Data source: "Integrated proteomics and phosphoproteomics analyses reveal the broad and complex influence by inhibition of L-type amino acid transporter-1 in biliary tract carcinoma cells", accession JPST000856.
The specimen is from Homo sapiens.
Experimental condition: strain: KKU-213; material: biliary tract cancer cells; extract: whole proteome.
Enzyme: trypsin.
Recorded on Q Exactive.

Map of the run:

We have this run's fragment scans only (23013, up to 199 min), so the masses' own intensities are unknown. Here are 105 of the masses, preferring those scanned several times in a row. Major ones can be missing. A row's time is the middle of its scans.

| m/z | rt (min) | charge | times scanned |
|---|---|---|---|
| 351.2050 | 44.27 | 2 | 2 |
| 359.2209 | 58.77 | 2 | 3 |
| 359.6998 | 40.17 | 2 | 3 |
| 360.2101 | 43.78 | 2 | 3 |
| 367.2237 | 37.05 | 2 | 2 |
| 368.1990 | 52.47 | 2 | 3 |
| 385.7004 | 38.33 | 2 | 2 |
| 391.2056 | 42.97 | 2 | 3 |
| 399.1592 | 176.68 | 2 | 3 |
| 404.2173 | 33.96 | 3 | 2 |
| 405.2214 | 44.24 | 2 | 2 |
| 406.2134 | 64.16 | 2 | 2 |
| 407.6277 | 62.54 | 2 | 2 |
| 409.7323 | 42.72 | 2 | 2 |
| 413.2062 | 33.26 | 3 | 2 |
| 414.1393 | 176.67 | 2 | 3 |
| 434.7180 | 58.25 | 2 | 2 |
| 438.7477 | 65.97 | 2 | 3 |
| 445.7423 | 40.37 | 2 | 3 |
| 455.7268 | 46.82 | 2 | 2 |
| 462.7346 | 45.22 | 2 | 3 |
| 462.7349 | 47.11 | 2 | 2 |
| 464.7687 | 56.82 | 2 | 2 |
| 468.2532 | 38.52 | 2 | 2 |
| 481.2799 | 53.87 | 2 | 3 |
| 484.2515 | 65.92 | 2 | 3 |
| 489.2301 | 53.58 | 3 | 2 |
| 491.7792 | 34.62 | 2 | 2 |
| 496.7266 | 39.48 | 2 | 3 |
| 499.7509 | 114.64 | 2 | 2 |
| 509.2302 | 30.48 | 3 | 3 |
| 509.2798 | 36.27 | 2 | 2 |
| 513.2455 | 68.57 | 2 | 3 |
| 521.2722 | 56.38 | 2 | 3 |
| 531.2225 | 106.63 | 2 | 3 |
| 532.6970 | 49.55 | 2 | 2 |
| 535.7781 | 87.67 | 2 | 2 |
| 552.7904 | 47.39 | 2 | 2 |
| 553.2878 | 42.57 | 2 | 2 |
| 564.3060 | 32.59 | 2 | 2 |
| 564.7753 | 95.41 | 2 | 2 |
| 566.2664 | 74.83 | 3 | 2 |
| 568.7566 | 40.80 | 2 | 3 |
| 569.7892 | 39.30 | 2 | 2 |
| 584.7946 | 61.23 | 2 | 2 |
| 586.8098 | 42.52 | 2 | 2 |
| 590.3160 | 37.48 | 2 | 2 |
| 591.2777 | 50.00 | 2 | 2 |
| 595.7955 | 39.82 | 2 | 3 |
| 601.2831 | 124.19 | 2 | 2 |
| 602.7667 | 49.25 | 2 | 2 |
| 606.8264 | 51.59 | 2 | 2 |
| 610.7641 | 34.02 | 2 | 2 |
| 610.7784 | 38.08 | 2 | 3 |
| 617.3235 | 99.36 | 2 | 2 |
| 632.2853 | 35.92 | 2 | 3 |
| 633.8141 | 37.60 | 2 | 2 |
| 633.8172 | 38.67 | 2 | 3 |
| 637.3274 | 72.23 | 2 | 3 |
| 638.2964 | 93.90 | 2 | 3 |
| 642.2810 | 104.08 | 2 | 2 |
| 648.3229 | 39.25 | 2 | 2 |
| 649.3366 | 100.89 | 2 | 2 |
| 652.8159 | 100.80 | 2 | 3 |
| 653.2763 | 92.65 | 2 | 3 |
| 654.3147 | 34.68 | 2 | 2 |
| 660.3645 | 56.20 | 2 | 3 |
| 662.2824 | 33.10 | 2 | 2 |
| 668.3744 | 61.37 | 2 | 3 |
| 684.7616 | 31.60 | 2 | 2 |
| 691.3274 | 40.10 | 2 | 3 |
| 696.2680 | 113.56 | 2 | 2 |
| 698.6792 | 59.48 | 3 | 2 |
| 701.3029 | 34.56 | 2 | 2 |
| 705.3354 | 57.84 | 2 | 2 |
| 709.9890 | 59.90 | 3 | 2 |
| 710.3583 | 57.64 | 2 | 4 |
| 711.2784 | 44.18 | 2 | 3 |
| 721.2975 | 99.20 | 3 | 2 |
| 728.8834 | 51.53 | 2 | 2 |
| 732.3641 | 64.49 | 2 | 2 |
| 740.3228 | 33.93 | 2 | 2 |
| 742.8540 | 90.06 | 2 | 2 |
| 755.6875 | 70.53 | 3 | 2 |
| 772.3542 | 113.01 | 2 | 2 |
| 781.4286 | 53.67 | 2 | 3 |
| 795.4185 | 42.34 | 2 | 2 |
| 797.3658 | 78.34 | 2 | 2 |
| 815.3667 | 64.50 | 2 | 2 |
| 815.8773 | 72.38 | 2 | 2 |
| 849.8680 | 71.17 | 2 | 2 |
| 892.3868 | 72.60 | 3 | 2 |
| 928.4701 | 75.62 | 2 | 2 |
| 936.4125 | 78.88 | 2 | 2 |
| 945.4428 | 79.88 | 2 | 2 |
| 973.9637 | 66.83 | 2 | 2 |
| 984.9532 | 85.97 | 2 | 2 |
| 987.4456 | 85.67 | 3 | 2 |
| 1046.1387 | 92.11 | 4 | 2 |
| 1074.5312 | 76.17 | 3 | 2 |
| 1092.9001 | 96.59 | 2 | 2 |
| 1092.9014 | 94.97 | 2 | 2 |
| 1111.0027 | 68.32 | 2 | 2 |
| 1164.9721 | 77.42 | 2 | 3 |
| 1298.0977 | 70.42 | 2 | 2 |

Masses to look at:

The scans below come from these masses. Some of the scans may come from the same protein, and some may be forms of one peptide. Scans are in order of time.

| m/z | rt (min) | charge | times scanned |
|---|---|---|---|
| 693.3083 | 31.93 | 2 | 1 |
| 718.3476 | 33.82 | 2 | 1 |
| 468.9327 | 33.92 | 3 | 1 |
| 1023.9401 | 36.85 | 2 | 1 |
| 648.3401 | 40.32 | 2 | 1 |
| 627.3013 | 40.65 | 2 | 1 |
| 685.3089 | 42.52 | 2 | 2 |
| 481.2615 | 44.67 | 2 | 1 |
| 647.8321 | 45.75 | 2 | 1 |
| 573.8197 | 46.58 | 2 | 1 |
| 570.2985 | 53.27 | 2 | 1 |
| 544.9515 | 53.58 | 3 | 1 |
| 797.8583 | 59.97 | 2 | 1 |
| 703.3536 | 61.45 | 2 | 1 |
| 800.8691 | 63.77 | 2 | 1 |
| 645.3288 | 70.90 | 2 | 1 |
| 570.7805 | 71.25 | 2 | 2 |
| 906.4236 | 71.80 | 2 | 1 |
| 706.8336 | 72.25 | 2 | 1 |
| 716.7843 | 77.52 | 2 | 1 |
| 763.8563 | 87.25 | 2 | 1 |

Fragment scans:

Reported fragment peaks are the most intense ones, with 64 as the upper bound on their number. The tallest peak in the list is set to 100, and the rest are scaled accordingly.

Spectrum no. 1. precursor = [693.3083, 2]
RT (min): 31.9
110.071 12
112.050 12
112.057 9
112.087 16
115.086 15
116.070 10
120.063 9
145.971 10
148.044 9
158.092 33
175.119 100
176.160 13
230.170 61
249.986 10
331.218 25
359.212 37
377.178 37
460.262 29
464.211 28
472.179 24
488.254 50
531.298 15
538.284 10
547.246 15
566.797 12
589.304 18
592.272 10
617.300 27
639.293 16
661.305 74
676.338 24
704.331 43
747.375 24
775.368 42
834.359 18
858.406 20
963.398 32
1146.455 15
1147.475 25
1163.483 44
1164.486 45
Peak labels:
ion	m/z
Imm-R-NH3	112.087
y1-NH3	158.092
y1	175.119
cleaved tag	230.170
a1	331.218
b1	359.212
y3	377.178
a2	460.262
y4	464.211
b2	488.254
y5-CH4SO	547.246
a3	589.304
b3	617.300
precursor-CH4SO^2	661.305
a4	676.338
b4	704.331
a5	747.375
b5	775.368
y8-CH4SO	834.359
b6-CH4SO	858.406
y9-CH4SO	963.398
Best hit: [TMT6plex]-EEESAM[Oxidation]SSDR - 99%
Source protein: Myosin phosphatase Rho-interacting protein (MPRIP, Q6WCQ1)

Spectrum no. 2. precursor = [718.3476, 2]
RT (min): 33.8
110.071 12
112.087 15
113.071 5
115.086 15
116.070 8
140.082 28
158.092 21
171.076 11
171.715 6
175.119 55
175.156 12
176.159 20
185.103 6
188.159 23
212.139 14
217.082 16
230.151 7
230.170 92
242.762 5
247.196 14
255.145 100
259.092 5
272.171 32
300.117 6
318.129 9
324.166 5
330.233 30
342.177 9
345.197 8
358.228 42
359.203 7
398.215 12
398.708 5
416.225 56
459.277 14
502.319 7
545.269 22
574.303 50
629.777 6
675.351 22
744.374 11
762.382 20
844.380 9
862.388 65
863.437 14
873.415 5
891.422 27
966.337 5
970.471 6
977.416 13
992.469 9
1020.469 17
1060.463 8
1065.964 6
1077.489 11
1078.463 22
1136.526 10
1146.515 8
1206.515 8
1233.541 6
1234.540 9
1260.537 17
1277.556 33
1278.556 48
Peak labels:
ion	m/z
Imm-R-NH3	112.087
y1-NH3	158.092
y1	175.119
TD internal	217.082
cleaved tag	230.170
y2-NH3	255.145
EE internal	259.092
y2	272.171
TDT-H2O internal	300.117
TDT internal	318.129
a1	330.233
y3-NH3	342.177
b1	358.228
y3	359.203
y4-H2O	398.215
y4	416.225
b2	459.277
y5	545.269
b3	574.303
b4	675.351
b5-H2O	744.374
b5	762.382
y8-H2O	844.380
y8	862.388
b6-H2O	873.415
b6	891.422
y9	977.416
a7	992.469
b7	1020.469
b8-NH3	1060.463
b8	1077.489
y10	1078.463
b9-H2O	1146.515
Best hit: [TMT6plex]-QTDTSEEGSPR - 99%
Source protein: Beta/gamma crystallin domain-containing protein 1 (CRYBG1, Q9Y4K1)

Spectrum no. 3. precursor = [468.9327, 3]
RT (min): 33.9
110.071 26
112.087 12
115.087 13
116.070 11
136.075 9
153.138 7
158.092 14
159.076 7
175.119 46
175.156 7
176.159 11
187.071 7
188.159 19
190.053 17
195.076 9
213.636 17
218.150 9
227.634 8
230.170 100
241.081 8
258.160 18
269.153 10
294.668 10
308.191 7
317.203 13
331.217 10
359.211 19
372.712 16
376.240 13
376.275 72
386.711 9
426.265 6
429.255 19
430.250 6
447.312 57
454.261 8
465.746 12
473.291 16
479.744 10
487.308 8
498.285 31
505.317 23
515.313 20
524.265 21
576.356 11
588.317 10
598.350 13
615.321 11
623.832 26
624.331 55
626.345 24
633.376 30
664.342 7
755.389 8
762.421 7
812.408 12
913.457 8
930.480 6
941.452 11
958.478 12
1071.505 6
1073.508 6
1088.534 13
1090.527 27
Peak labels:
ion	m/z
Imm-R-NH3	112.087
cleaved tag	230.170
b2^2	258.160
a1	331.217
b1	359.211
y1	376.275
b4^2	386.711
y2	447.312
b6^2	479.744
b2-NH3	498.285
b2	515.313
y3	576.356
b3-NH3	626.345
y4	633.376
b4-NH3	755.389
y5	762.421
b5-NH3	812.408
a6	930.480
b6-NH3	941.452
b6	958.478
Best hit: [TMT6plex]-ERQEGEAK[TMT6plex] - 99%
Source protein: DNA repair protein RAD50 (RAD50, Q92878)

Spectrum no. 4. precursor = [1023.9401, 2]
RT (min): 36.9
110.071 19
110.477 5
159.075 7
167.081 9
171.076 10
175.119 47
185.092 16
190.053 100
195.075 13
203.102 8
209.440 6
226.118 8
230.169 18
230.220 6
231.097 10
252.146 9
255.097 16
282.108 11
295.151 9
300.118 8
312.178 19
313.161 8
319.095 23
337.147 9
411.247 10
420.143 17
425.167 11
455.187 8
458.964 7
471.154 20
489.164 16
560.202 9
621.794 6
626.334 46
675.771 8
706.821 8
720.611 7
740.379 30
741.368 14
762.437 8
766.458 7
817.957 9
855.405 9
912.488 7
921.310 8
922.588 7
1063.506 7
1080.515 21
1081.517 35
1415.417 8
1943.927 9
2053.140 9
Peak labels:
ion	m/z
Imm-H	110.071
SA internal	159.075
y1	175.119
b1	190.053
ET-CO internal	203.102
QP internal	226.118
ET internal	231.097
b2-CH4SO	255.097
y2-NH3	295.151
y2	312.178
b2	319.095
y3	411.247
b3	420.143
PQDN internal	455.187
b4-H2O	489.164
b5-H2O	560.202
y5	626.334
y6	740.379
y7	855.405
y9	1080.515
Best hit: [Acetyl]-M[Oxidation]ETSASSSQPQDNSQVHR - 99%
Source protein: Transmembrane protein 40 (TMEM40, Q8WWA1)

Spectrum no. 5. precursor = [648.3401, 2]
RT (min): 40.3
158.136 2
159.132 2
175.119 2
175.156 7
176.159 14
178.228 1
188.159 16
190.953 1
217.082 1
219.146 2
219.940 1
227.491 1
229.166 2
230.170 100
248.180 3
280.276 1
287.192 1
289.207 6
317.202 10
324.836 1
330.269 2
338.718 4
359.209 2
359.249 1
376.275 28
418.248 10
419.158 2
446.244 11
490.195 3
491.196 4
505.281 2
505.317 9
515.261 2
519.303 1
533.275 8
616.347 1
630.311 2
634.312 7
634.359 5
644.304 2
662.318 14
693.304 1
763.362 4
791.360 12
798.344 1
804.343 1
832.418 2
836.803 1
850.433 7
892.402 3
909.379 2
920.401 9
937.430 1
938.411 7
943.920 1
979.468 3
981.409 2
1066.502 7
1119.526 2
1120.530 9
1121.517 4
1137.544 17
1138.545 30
Peak labels:
ion	m/z
cleaved tag	230.170
a1	289.207
b1	317.202
y1-NH3	359.249
y1	376.275
a2	418.248
b2	446.244
a3	505.281
y2	505.317
b3-H2O	515.261
b3	533.275
y3-H2O	616.347
y3	634.359
b4-H2O	644.304
b4	662.318
a5	763.362
b5	791.360
y5-H2O	832.418
y5	850.433
a6	892.402
b6	920.401
y6	979.468
Best hit: [TMT6plex]-SESEEEK[TMT6plex] - 99%
Source protein: Gamma-glutamyl hydrolase (GGH, Q92820)

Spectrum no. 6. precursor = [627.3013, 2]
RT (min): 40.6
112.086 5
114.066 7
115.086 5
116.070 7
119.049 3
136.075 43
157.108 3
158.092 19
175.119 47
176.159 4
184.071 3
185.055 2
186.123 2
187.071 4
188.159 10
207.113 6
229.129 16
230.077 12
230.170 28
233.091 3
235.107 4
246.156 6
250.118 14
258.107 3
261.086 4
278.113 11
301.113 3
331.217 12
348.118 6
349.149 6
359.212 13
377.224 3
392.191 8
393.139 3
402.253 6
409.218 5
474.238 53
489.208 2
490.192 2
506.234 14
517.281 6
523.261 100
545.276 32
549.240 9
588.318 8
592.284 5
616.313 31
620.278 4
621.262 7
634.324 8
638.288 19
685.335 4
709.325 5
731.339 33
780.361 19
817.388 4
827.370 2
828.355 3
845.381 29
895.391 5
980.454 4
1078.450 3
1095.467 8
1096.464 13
Peak labels:
ion	m/z
Imm-R-NH3	112.086
Imm-Y	136.075
y1-H2O	157.108
y1-NH3	158.092
y1	175.119
DA internal	187.071
YA-CO internal	207.113
y2-NH3	229.129
N[Deamidated]N internal	230.077
cleaved tag	230.170
YA internal	235.107
y2	246.156
NY-CO internal	250.118
DAA internal	258.107
NY internal	278.113
AN[Deamidated]N internal	301.113
a1	331.217
NYA internal	349.149
b1	359.212
y3-NH3	392.191
N[Deamidated]NY internal	393.139
y3	409.218
b2	474.238
y4-NH3	506.234
a3	517.281
y4	523.261
b3	545.276
a4	588.318
b4	616.313
y5-NH3	621.262
y5	638.288
y6	709.325
b5	731.339
y7	780.361
a6	817.388
b6-H2O	827.370
b6-NH3	828.355
b6	845.381
y8	895.391
Best hit: [TMT6plex]-EDAAN[Deamidated]NYAR - 99%
Source protein: Tubulin alpha-1A chain (TUBA1A, Q71U36) (or a close relative)

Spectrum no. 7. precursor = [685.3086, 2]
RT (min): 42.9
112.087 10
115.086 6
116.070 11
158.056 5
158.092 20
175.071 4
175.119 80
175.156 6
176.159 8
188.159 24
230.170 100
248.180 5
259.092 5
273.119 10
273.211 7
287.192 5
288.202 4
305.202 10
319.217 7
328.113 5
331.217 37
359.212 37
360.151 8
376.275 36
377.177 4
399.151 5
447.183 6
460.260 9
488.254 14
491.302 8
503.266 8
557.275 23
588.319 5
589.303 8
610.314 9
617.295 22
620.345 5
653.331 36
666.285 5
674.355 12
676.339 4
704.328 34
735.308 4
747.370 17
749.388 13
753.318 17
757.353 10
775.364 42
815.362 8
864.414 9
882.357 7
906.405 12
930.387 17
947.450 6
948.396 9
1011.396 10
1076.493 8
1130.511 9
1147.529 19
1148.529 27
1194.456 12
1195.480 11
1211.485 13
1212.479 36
Compared with scan 1, this peptide measures about 16.00 Da lighter. Recurring here: scan 1's b1, b2, b3, b4, b5, y1 and y3.
Peak labels:
ion	m/z
Imm-R-NH3	112.087
y1-NH3	158.092
SS internal	175.071
y1	175.119
cleaved tag	230.170
EE internal	259.092
y2-NH3	273.119
a1	331.217
b1	359.212
y3-NH3	360.151
y3	377.177
y4-NH3	447.183
a2	460.260
b2	488.254
a3	589.303
b3	617.295
y6	666.285
b4	704.328
y7-H2O	735.308
a5	747.370
y7	753.318
b5-H2O	757.353
b5	775.364
y8	882.357
b6	906.405
y9	1011.396
Best hit: [TMT6plex]-EEESAMSSDR - 99%
Source protein: Myosin phosphatase Rho-interacting protein (MPRIP, Q6WCQ1)

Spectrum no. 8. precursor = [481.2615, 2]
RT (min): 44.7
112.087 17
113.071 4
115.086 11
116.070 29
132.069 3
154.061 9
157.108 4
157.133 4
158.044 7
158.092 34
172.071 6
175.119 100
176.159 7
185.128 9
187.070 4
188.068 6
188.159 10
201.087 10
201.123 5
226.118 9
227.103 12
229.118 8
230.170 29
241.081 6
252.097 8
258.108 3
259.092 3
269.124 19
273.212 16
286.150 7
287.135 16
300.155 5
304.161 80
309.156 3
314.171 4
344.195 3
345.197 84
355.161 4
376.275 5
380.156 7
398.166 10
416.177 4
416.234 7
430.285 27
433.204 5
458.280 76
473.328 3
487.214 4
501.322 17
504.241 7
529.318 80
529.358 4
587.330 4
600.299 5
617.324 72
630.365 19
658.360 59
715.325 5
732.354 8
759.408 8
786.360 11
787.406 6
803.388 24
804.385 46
Peak labels: no assignments
Best hit: unassigned

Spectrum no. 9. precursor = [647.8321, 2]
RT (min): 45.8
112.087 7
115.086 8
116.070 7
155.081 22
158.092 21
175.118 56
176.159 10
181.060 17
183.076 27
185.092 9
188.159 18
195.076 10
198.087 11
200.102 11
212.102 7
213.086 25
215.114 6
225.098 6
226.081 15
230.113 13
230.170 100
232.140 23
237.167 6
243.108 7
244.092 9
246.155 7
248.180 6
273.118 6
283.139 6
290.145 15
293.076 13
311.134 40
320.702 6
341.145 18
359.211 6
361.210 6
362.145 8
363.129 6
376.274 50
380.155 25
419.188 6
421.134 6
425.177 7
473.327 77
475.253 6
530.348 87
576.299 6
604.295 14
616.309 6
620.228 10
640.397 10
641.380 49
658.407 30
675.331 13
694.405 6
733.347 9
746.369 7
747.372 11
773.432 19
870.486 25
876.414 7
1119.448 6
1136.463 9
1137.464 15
Peak labels: no assignments
Best hit: no peptide assigned

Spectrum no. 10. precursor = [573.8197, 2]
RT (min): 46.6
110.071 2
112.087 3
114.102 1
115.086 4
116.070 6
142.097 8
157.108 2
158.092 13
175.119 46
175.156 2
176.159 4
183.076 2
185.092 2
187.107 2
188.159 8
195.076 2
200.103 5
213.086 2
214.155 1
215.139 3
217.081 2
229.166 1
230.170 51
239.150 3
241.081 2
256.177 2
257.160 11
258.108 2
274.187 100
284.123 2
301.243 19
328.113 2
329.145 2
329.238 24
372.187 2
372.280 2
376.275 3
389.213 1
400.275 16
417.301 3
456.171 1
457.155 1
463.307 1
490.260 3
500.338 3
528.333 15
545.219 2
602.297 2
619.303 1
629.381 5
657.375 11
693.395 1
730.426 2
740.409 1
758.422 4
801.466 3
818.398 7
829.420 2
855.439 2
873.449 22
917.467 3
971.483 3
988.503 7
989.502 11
Peak labels:
ion	m/z
Imm-R-NH3	112.087
y1-H2O	157.108
y1-NH3	158.092
y1	175.119
AQ internal	200.103
TD internal	217.081
cleaved tag	230.170
y2-H2O	256.177
y2-NH3	257.160
QE internal	258.108
y2	274.187
a1	301.243
AQE internal	329.145
b1	329.238
y3-NH3	372.187
a2	372.280
y3	389.213
b2	400.275
y4	490.260
a3	500.338
b3	528.333
y5	619.303
a4	629.381
b4	657.375
a5	730.426
b5-H2O	740.409
b5	758.422
y7	818.398
b6-H2O	855.439
b6	873.449
Best hit: [TMT6plex]-VAQETDVR - 99%
Source protein: DNA repair protein RAD50 (RAD50, Q92878)

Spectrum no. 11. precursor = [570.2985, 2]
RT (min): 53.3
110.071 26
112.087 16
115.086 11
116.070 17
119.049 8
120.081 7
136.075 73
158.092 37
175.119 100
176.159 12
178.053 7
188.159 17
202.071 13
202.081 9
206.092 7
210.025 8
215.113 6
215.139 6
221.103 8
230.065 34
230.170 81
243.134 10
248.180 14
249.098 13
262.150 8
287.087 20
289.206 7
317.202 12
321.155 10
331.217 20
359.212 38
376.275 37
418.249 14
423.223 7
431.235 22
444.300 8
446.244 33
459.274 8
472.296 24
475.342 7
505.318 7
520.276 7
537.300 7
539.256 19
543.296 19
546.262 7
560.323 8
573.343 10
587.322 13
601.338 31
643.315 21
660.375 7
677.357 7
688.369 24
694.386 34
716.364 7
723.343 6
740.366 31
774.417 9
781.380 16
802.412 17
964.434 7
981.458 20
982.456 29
Peak labels:
ion	m/z
Imm-R-NH3	112.087
Imm-Y	136.075
y1-NH3	158.092
y1	175.119
cleaved tag	230.170
y2-NH3	321.155
a1	331.217
b1	359.212
a2	444.300
b2	472.296
y4	539.256
a3	573.343
b3	601.338
a4	660.375
b4	688.369
a5	774.417
y6	781.380
b5	802.412
Best hit: [TMT6plex]-ELESNYR - 99%
Source protein: Protein OS-9 (OS9, Q13438)

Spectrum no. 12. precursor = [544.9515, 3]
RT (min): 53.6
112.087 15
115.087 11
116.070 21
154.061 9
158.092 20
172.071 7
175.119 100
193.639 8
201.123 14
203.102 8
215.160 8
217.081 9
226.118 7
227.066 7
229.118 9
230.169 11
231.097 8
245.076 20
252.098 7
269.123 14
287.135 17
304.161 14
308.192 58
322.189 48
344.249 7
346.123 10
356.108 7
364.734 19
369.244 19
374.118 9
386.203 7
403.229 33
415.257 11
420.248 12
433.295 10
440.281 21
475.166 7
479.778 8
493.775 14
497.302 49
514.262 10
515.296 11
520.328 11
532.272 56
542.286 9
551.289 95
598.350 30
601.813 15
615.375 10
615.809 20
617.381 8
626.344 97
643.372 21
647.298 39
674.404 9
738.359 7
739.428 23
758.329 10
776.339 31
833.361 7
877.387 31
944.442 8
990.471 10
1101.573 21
Peak labels:
ion	m/z
Imm-R-NH3	112.087
y1-NH3	158.092
y1	175.119
b1^2	193.639
EV-CO internal	201.123
TE-CO internal	203.102
ED-CO internal	217.081
ED-H2O internal	227.066
EV internal	229.118
cleaved tag	230.169
TE internal	231.097
ED internal	245.076
y2-NH3	287.135
y2	304.161
b4^2	322.189
TED internal	346.123
EDE-H2O internal	356.108
EDE internal	374.118
y3-NH3	386.203
y3	403.229
b6-H2O^2	420.248
b2-NH3	440.281
TEDE internal	475.166
b7^2	493.775
b3-NH3	497.302
y4-H2O	514.262
y4	532.272
b8-H2O^2	542.286
b8^2	551.289
a4	615.375
b9^2	615.809
b4-NH3	626.344
b4	643.372
y5	647.298
b5-NH3	739.428
y6-H2O	758.329
y6	776.339
y7	877.387
y8	990.471
b8	1101.573
Best hit: [TMT6plex]-RAGELTEDEVER - 99%
Source protein: Small ribosomal subunit protein uS13 (RPS18, P62269)

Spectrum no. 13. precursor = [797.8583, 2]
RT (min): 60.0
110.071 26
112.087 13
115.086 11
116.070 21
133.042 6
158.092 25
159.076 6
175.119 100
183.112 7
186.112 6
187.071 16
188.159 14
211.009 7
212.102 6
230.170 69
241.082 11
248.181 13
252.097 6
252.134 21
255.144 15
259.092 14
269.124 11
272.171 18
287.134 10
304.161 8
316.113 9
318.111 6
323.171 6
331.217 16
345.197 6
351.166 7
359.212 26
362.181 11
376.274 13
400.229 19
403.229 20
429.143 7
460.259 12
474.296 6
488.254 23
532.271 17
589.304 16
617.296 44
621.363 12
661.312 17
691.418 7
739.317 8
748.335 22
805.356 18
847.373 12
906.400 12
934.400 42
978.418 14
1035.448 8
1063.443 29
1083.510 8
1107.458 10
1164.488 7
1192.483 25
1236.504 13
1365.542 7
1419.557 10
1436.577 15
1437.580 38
Peak labels:
ion	m/z
Imm-R-NH3	112.087
y1-NH3	158.092
y1	175.119
cleaved tag	230.170
y2-NH3	287.134
y2	304.161
GEE internal	316.113
EMG internal	318.111
a1	331.217
b1	359.212
y3	403.229
a2	460.259
b2	488.254
y4	532.271
y5	661.312
b5	805.356
a6	906.400
b6	934.400
a7	1035.448
b7	1063.443
y9	1107.458
a8	1164.488
b8	1192.483
y10	1236.504
Best hit: [TMT6plex]-EEMGEEEEVER - 90% / [TMT6plex]-EEMEGEEEVER - 5%
These differ by one swap of neighbours.
Source protein: Chromodomain-helicase-DNA-binding protein 4 (CHD4, Q14839)

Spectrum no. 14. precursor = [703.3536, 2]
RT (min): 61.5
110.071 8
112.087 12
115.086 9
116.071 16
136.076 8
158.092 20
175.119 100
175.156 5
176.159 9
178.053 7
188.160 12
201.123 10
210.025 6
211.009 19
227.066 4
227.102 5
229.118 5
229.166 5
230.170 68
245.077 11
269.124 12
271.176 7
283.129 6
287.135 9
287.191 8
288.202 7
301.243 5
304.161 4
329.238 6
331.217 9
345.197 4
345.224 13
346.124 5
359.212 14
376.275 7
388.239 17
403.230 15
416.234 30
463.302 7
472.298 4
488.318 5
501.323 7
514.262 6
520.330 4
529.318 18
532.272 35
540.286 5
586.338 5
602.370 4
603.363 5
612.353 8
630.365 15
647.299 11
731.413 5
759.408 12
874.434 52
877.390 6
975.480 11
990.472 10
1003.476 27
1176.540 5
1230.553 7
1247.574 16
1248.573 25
Compared with scan 12, the neutral mass is about 227.14 Da lighter. Shared peaks include that scan's y1, y2, y3, y4, y5, y7 and y8. Moved by the same mass: that scan's b4 to 416.234 (b2 here), b8 to 874.434 (b6 here).
Peak labels:
ion	m/z
Imm-R-NH3	112.087
y1-NH3	158.092
y1	175.119
EV-CO internal	201.123
ED-H2O internal	227.066
EV internal	229.118
cleaved tag	230.170
ED internal	245.077
y2-NH3	287.135
b1	287.191
y2	304.161
TED internal	346.124
a2	388.239
y3	403.230
b2	416.234
a3	501.323
y4-H2O	514.262
b3	529.318
y4	532.272
a4	602.370
b4-H2O	612.353
b4	630.365
y5	647.299
a5	731.413
b5	759.408
b6	874.434
y7	877.390
a7	975.480
y8	990.472
b7	1003.476
Best hit: [TMT6plex]-GELTEDEVER - 99%
Source protein: Small ribosomal subunit protein uS13 (RPS18, P62269)

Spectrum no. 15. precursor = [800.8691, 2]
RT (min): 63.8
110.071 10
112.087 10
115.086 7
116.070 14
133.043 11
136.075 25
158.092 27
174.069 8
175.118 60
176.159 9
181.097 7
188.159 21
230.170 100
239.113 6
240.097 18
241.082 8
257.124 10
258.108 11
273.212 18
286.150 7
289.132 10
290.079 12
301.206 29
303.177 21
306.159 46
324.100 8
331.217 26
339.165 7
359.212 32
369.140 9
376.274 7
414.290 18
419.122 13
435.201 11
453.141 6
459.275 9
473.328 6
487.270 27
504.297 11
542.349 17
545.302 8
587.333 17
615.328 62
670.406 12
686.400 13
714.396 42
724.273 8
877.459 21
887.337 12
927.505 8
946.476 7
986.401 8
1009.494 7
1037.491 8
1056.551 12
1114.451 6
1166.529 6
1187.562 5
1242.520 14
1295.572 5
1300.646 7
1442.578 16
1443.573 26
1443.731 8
Peak labels:
ion	m/z
Imm-R-NH3	112.087
Imm-C(cam)	133.043
Imm-Y	136.075
y1-NH3	158.092
y1	175.118
cleaved tag	230.170
QQ internal	257.124
y2-NH3	289.132
C[Carbamidomethyl]E internal	290.079
y2	306.159
YC[Carbamidomethyl] internal	324.100
a1	331.217
b1	359.212
C[Carbamidomethyl]EE internal	419.122
y3	435.201
YC[Carbamidomethyl]E internal	453.141
a2	459.275
b2	487.270
a3	587.333
b3	615.328
a4	686.400
b4	714.396
y5	724.273
b5	877.459
y6	887.337
y7	986.401
a6	1009.494
b6	1037.491
b7	1166.529
y9	1242.520
b8	1295.572
Best hit: [TMT6plex]-EQQVYC[Carbamidomethyl]EEMR - 99%
Source protein: Mitofusin-2 (MFN2, O95140)
Likely also present: [TMT6plex]-ALQQEQEIEQR (2+), giving y2 303.177, b2 414.290, b3 542.349, y4 545.302, b4 670.406, b6 927.505, b7 1056.551, y9 1187.562, y10 1300.646

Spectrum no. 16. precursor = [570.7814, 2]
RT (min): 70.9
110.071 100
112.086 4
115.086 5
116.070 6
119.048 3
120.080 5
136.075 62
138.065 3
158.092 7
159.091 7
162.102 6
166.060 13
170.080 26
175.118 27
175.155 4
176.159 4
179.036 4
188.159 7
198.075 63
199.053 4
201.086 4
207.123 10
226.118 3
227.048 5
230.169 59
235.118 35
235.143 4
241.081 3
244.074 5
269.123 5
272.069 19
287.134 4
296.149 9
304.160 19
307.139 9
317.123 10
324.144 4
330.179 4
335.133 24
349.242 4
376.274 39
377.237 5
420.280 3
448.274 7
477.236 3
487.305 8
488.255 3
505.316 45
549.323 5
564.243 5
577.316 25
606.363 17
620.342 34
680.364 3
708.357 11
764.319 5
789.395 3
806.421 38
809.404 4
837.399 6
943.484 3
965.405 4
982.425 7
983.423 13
Peak labels:
ion	m/z
Imm-R-NH3	112.086
Imm-F	120.080
y1-NH3	158.092
y1	175.118
cleaved tag	230.169
y2-NH3	287.134
y2	304.160
a1	349.242
b1	377.237
a2	420.280
b2	448.274
a3	549.323
y4	564.243
b3	577.316
a4	680.364
b4	708.357
y6	764.319
a5	809.404
b5	837.399
Best hit: [TMT6plex]-FAEMEER - 99%
Source protein: Chromodomain-helicase-DNA-binding protein 4 (CHD4, Q14839)

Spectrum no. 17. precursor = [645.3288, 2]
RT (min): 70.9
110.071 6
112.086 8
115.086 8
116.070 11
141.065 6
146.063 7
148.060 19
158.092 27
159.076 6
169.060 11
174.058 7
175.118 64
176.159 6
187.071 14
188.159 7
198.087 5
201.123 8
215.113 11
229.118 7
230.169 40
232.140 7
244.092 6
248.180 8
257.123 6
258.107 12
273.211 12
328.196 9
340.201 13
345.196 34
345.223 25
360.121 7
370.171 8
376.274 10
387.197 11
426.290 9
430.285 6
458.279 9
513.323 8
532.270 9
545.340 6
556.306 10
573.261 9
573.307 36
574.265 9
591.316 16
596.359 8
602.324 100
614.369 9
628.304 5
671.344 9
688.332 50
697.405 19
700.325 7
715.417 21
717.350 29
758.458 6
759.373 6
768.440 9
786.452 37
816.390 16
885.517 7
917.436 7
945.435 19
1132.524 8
Peak labels:
ion	m/z
Imm-R-NH3	112.086
y1-NH3	158.092
y1	175.118
cleaved tag	230.169
a2	430.285
b2	458.279
b3	573.307
y5	602.324
b4	688.332
y6-NH3	700.325
y6	717.350
b5	759.373
Best hit: [TMT6plex]-IDDDANLER - 95%
Source protein: All-trans-retinol dehydrogenase [NAD(+)] ADH4 (ADH4, P08319)

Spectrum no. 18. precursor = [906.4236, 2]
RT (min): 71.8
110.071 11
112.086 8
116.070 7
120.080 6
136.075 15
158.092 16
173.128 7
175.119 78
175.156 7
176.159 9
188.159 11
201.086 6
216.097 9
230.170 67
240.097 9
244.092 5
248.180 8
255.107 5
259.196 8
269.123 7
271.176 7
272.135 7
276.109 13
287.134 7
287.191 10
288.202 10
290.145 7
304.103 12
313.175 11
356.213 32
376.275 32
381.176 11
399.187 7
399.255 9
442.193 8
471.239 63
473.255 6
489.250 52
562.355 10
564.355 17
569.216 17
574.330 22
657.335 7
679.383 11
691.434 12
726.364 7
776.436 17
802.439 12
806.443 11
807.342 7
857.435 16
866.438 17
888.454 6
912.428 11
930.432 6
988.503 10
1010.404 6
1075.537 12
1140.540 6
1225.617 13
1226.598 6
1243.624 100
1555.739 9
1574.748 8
Peak labels:
ion	m/z
Imm-R-NH3	112.086
y1-NH3	158.092
y1	175.119
EA internal	201.086
SQ internal	216.097
cleaved tag	230.170
a1	259.196
ASQ-H2O internal	269.123
y2-NH3	271.176
ASQ internal	287.134
b1	287.191
y2	288.202
b2-H3PO4	356.213
PASGE internal	442.193
b3-H3PO4	471.239
b3	569.216
y5	574.330
b6-H3PO4	726.364
y7	802.439
precursor-H3PO4^2	857.435
b8-H3PO4	912.428
y9	988.503
b8	1010.404
y10	1075.537
b10-H3PO4	1140.540
y12-H2O	1225.617
y12-NH3	1226.598
y12	1243.624
Best hit: [TMT6plex]-GS[Phospho]DPASGEVEASQLR - 99%
Source protein: Transmembrane protein 40 (TMEM40, Q8WWA1)

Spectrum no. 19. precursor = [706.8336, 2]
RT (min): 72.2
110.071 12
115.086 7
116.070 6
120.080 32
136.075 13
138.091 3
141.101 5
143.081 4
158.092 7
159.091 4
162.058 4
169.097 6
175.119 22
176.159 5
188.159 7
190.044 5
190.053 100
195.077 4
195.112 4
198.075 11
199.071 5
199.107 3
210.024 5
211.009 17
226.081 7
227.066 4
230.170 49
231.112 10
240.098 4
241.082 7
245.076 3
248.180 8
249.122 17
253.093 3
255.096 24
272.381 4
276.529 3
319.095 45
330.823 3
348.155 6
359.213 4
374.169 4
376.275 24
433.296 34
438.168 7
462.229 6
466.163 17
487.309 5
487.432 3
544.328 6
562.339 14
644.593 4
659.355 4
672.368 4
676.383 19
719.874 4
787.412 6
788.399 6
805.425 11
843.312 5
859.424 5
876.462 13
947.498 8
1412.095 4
Peak labels:
ion	m/z
AA-CO internal	115.086
Imm-F	120.080
AA internal	143.081
a1	162.058
b1	190.053
cleaved tag	230.170
b2-CH4SO	255.096
b2	319.095
EFA internal	348.155
y1	376.275
y2	433.296
a3	438.168
b3	466.163
y3-H2O	544.328
y3	562.339
y4-NH3	659.355
y4	676.383
y5-H2O	787.412
y5-NH3	788.399
y5	805.425
y6	876.462
y7	947.498
Best hit: [Acetyl]-M[Oxidation]EFAAENEGK[TMT6plex] - 99%
Source protein: Box C/D snoRNA protein 1 (ZNHIT6, Q9NWK9)

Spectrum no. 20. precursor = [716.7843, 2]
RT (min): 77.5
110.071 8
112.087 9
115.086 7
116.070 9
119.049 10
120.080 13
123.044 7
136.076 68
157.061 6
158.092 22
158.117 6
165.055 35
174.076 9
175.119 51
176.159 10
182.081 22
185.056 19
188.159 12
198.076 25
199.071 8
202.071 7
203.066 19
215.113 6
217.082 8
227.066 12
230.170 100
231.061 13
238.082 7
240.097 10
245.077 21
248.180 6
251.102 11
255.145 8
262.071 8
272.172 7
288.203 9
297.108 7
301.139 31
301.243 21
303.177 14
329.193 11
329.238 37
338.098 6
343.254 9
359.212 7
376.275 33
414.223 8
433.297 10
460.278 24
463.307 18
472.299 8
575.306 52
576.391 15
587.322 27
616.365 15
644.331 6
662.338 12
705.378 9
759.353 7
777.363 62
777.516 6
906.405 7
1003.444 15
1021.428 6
Peak labels:
ion	m/z
Imm-Y	136.076
y1	182.081
cleaved tag	230.170
y2	297.108
a1	301.243
b1	329.238
b2	460.278
b3	575.306
b4-H2O	644.331
b4	662.338
b5-H2O	759.353
b5	777.363
b6	906.405
b7	1021.428
Best hit: [TMT6plex]-VMDSDEDDDY - 99%
Source protein: Programmed cell death protein 5 (PDCD5, O14737)

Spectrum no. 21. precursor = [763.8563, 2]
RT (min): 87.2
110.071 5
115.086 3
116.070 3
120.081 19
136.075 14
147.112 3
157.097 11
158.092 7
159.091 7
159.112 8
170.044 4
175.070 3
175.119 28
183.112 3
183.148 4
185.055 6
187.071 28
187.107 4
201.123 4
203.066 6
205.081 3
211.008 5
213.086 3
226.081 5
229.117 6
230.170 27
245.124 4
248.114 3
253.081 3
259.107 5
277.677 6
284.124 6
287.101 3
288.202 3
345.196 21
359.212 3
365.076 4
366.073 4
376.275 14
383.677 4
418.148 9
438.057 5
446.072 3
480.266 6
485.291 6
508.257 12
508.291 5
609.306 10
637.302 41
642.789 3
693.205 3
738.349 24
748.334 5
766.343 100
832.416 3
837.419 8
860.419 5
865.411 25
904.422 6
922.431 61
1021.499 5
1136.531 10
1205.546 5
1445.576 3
Peak labels:
ion	m/z
Imm-Y	136.075
VG internal	157.097
SV-CO internal	159.112
DS-CO internal	175.070
DS-H2O internal	185.055
y2-H2O	187.071
SV internal	187.107
EV-CO internal	201.123
DS internal	203.066
y2	205.081
EV internal	229.117
cleaved tag	230.170
b1	345.196
a2	480.266
b2	508.257
a3	609.306
b3	637.302
a4	738.349
b4-H2O	748.334
b4	766.343
a5	837.419
b5	865.411
b6-H2O	904.422
b6	922.431
b7	1021.499
b8	1136.531
b9-H2O	1205.546
Best hit: [TMT6plex]-DYEEVGVDSVEG - 99%
Source protein: Tubulin alpha-1A chain (TUBA1A, Q71U36) (or a close relative)

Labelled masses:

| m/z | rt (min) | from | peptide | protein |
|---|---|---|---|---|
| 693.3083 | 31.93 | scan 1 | [TMT6plex]-EEESAM[Oxidation]SSDR | MPRIP |
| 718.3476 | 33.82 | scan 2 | [TMT6plex]-QTDTSEEGSPR | CRYBG1 |
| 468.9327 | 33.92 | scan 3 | [TMT6plex]-ERQEGEAK[TMT6plex] | RAD50 |
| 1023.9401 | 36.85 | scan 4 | [Acetyl]-M[Oxidation]ETSASSSQPQDNSQVHR | TMEM40 |
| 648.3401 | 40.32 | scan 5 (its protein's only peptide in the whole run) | [TMT6plex]-SESEEEK[TMT6plex] | GGH (rests on one peptide) |
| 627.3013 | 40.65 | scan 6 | [TMT6plex]-EDAAN[Deamidated]NYAR | TUBA1A (or a close relative) |
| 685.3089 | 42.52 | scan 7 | [TMT6plex]-EEESAMSSDR | MPRIP |
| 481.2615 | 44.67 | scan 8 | not assigned | - |
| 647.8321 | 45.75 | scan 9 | not assigned | - |
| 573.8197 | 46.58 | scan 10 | [TMT6plex]-VAQETDVR | RAD50 |
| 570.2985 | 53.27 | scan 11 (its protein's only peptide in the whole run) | [TMT6plex]-ELESNYR | OS9 (rests on one peptide) |
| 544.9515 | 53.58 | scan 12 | [TMT6plex]-RAGELTEDEVER | RPS18 |
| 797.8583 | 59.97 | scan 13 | [TMT6plex]-EEMGEEEEVER | CHD4 |
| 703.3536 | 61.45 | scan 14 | [TMT6plex]-GELTEDEVER | RPS18 |
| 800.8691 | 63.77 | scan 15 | [TMT6plex]-EQQVYC[Carbamidomethyl]EEMR | MFN2 |
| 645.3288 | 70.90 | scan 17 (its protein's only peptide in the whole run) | [TMT6plex]-IDDDANLER | ADH4 (rests on one peptide) |
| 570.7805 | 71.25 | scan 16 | [TMT6plex]-FAEMEER | CHD4 |
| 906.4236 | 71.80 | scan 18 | [TMT6plex]-GS[Phospho]DPASGEVEASQLR | TMEM40 |
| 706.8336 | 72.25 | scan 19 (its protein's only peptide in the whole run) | [Acetyl]-M[Oxidation]EFAAENEGK[TMT6plex] | ZNHIT6 (rests on one peptide) |
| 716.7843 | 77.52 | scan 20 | [TMT6plex]-VMDSDEDDDY | PDCD5 |
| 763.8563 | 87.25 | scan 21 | [TMT6plex]-DYEEVGVDSVEG | TUBA1A (or a close relative) |

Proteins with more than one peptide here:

- Scans 3 and 10: 2 peptides of DNA repair protein RAD50 (RAD50, Q92878). These scans cover residues 72-79 and 402-409 of its 1312 residues.
- Scans 4 and 18: 2 peptides of Transmembrane protein 40 (TMEM40, Q8WWA1). These scans cover residues 1-18 and 136-150 of its 233 residues.
- Scans 6 and 21: 2 peptides of Tubulin alpha-1A chain (TUBA1A, Q71U36). These scans cover residues 97-105 and 431-442 of its 451 residues. Each could also come from a close relative.
- Scans 12 and 14: 2 peptides of Small ribosomal subunit protein uS13 (RPS18, P62269). These scans cover residues 55-66 of its 152 residues.
- Scans 13 and 16: 2 peptides of Chromodomain-helicase-DNA-binding protein 4 (CHD4, Q14839). These scans cover residues 605-611 and 1290-1300 of its 1912 residues.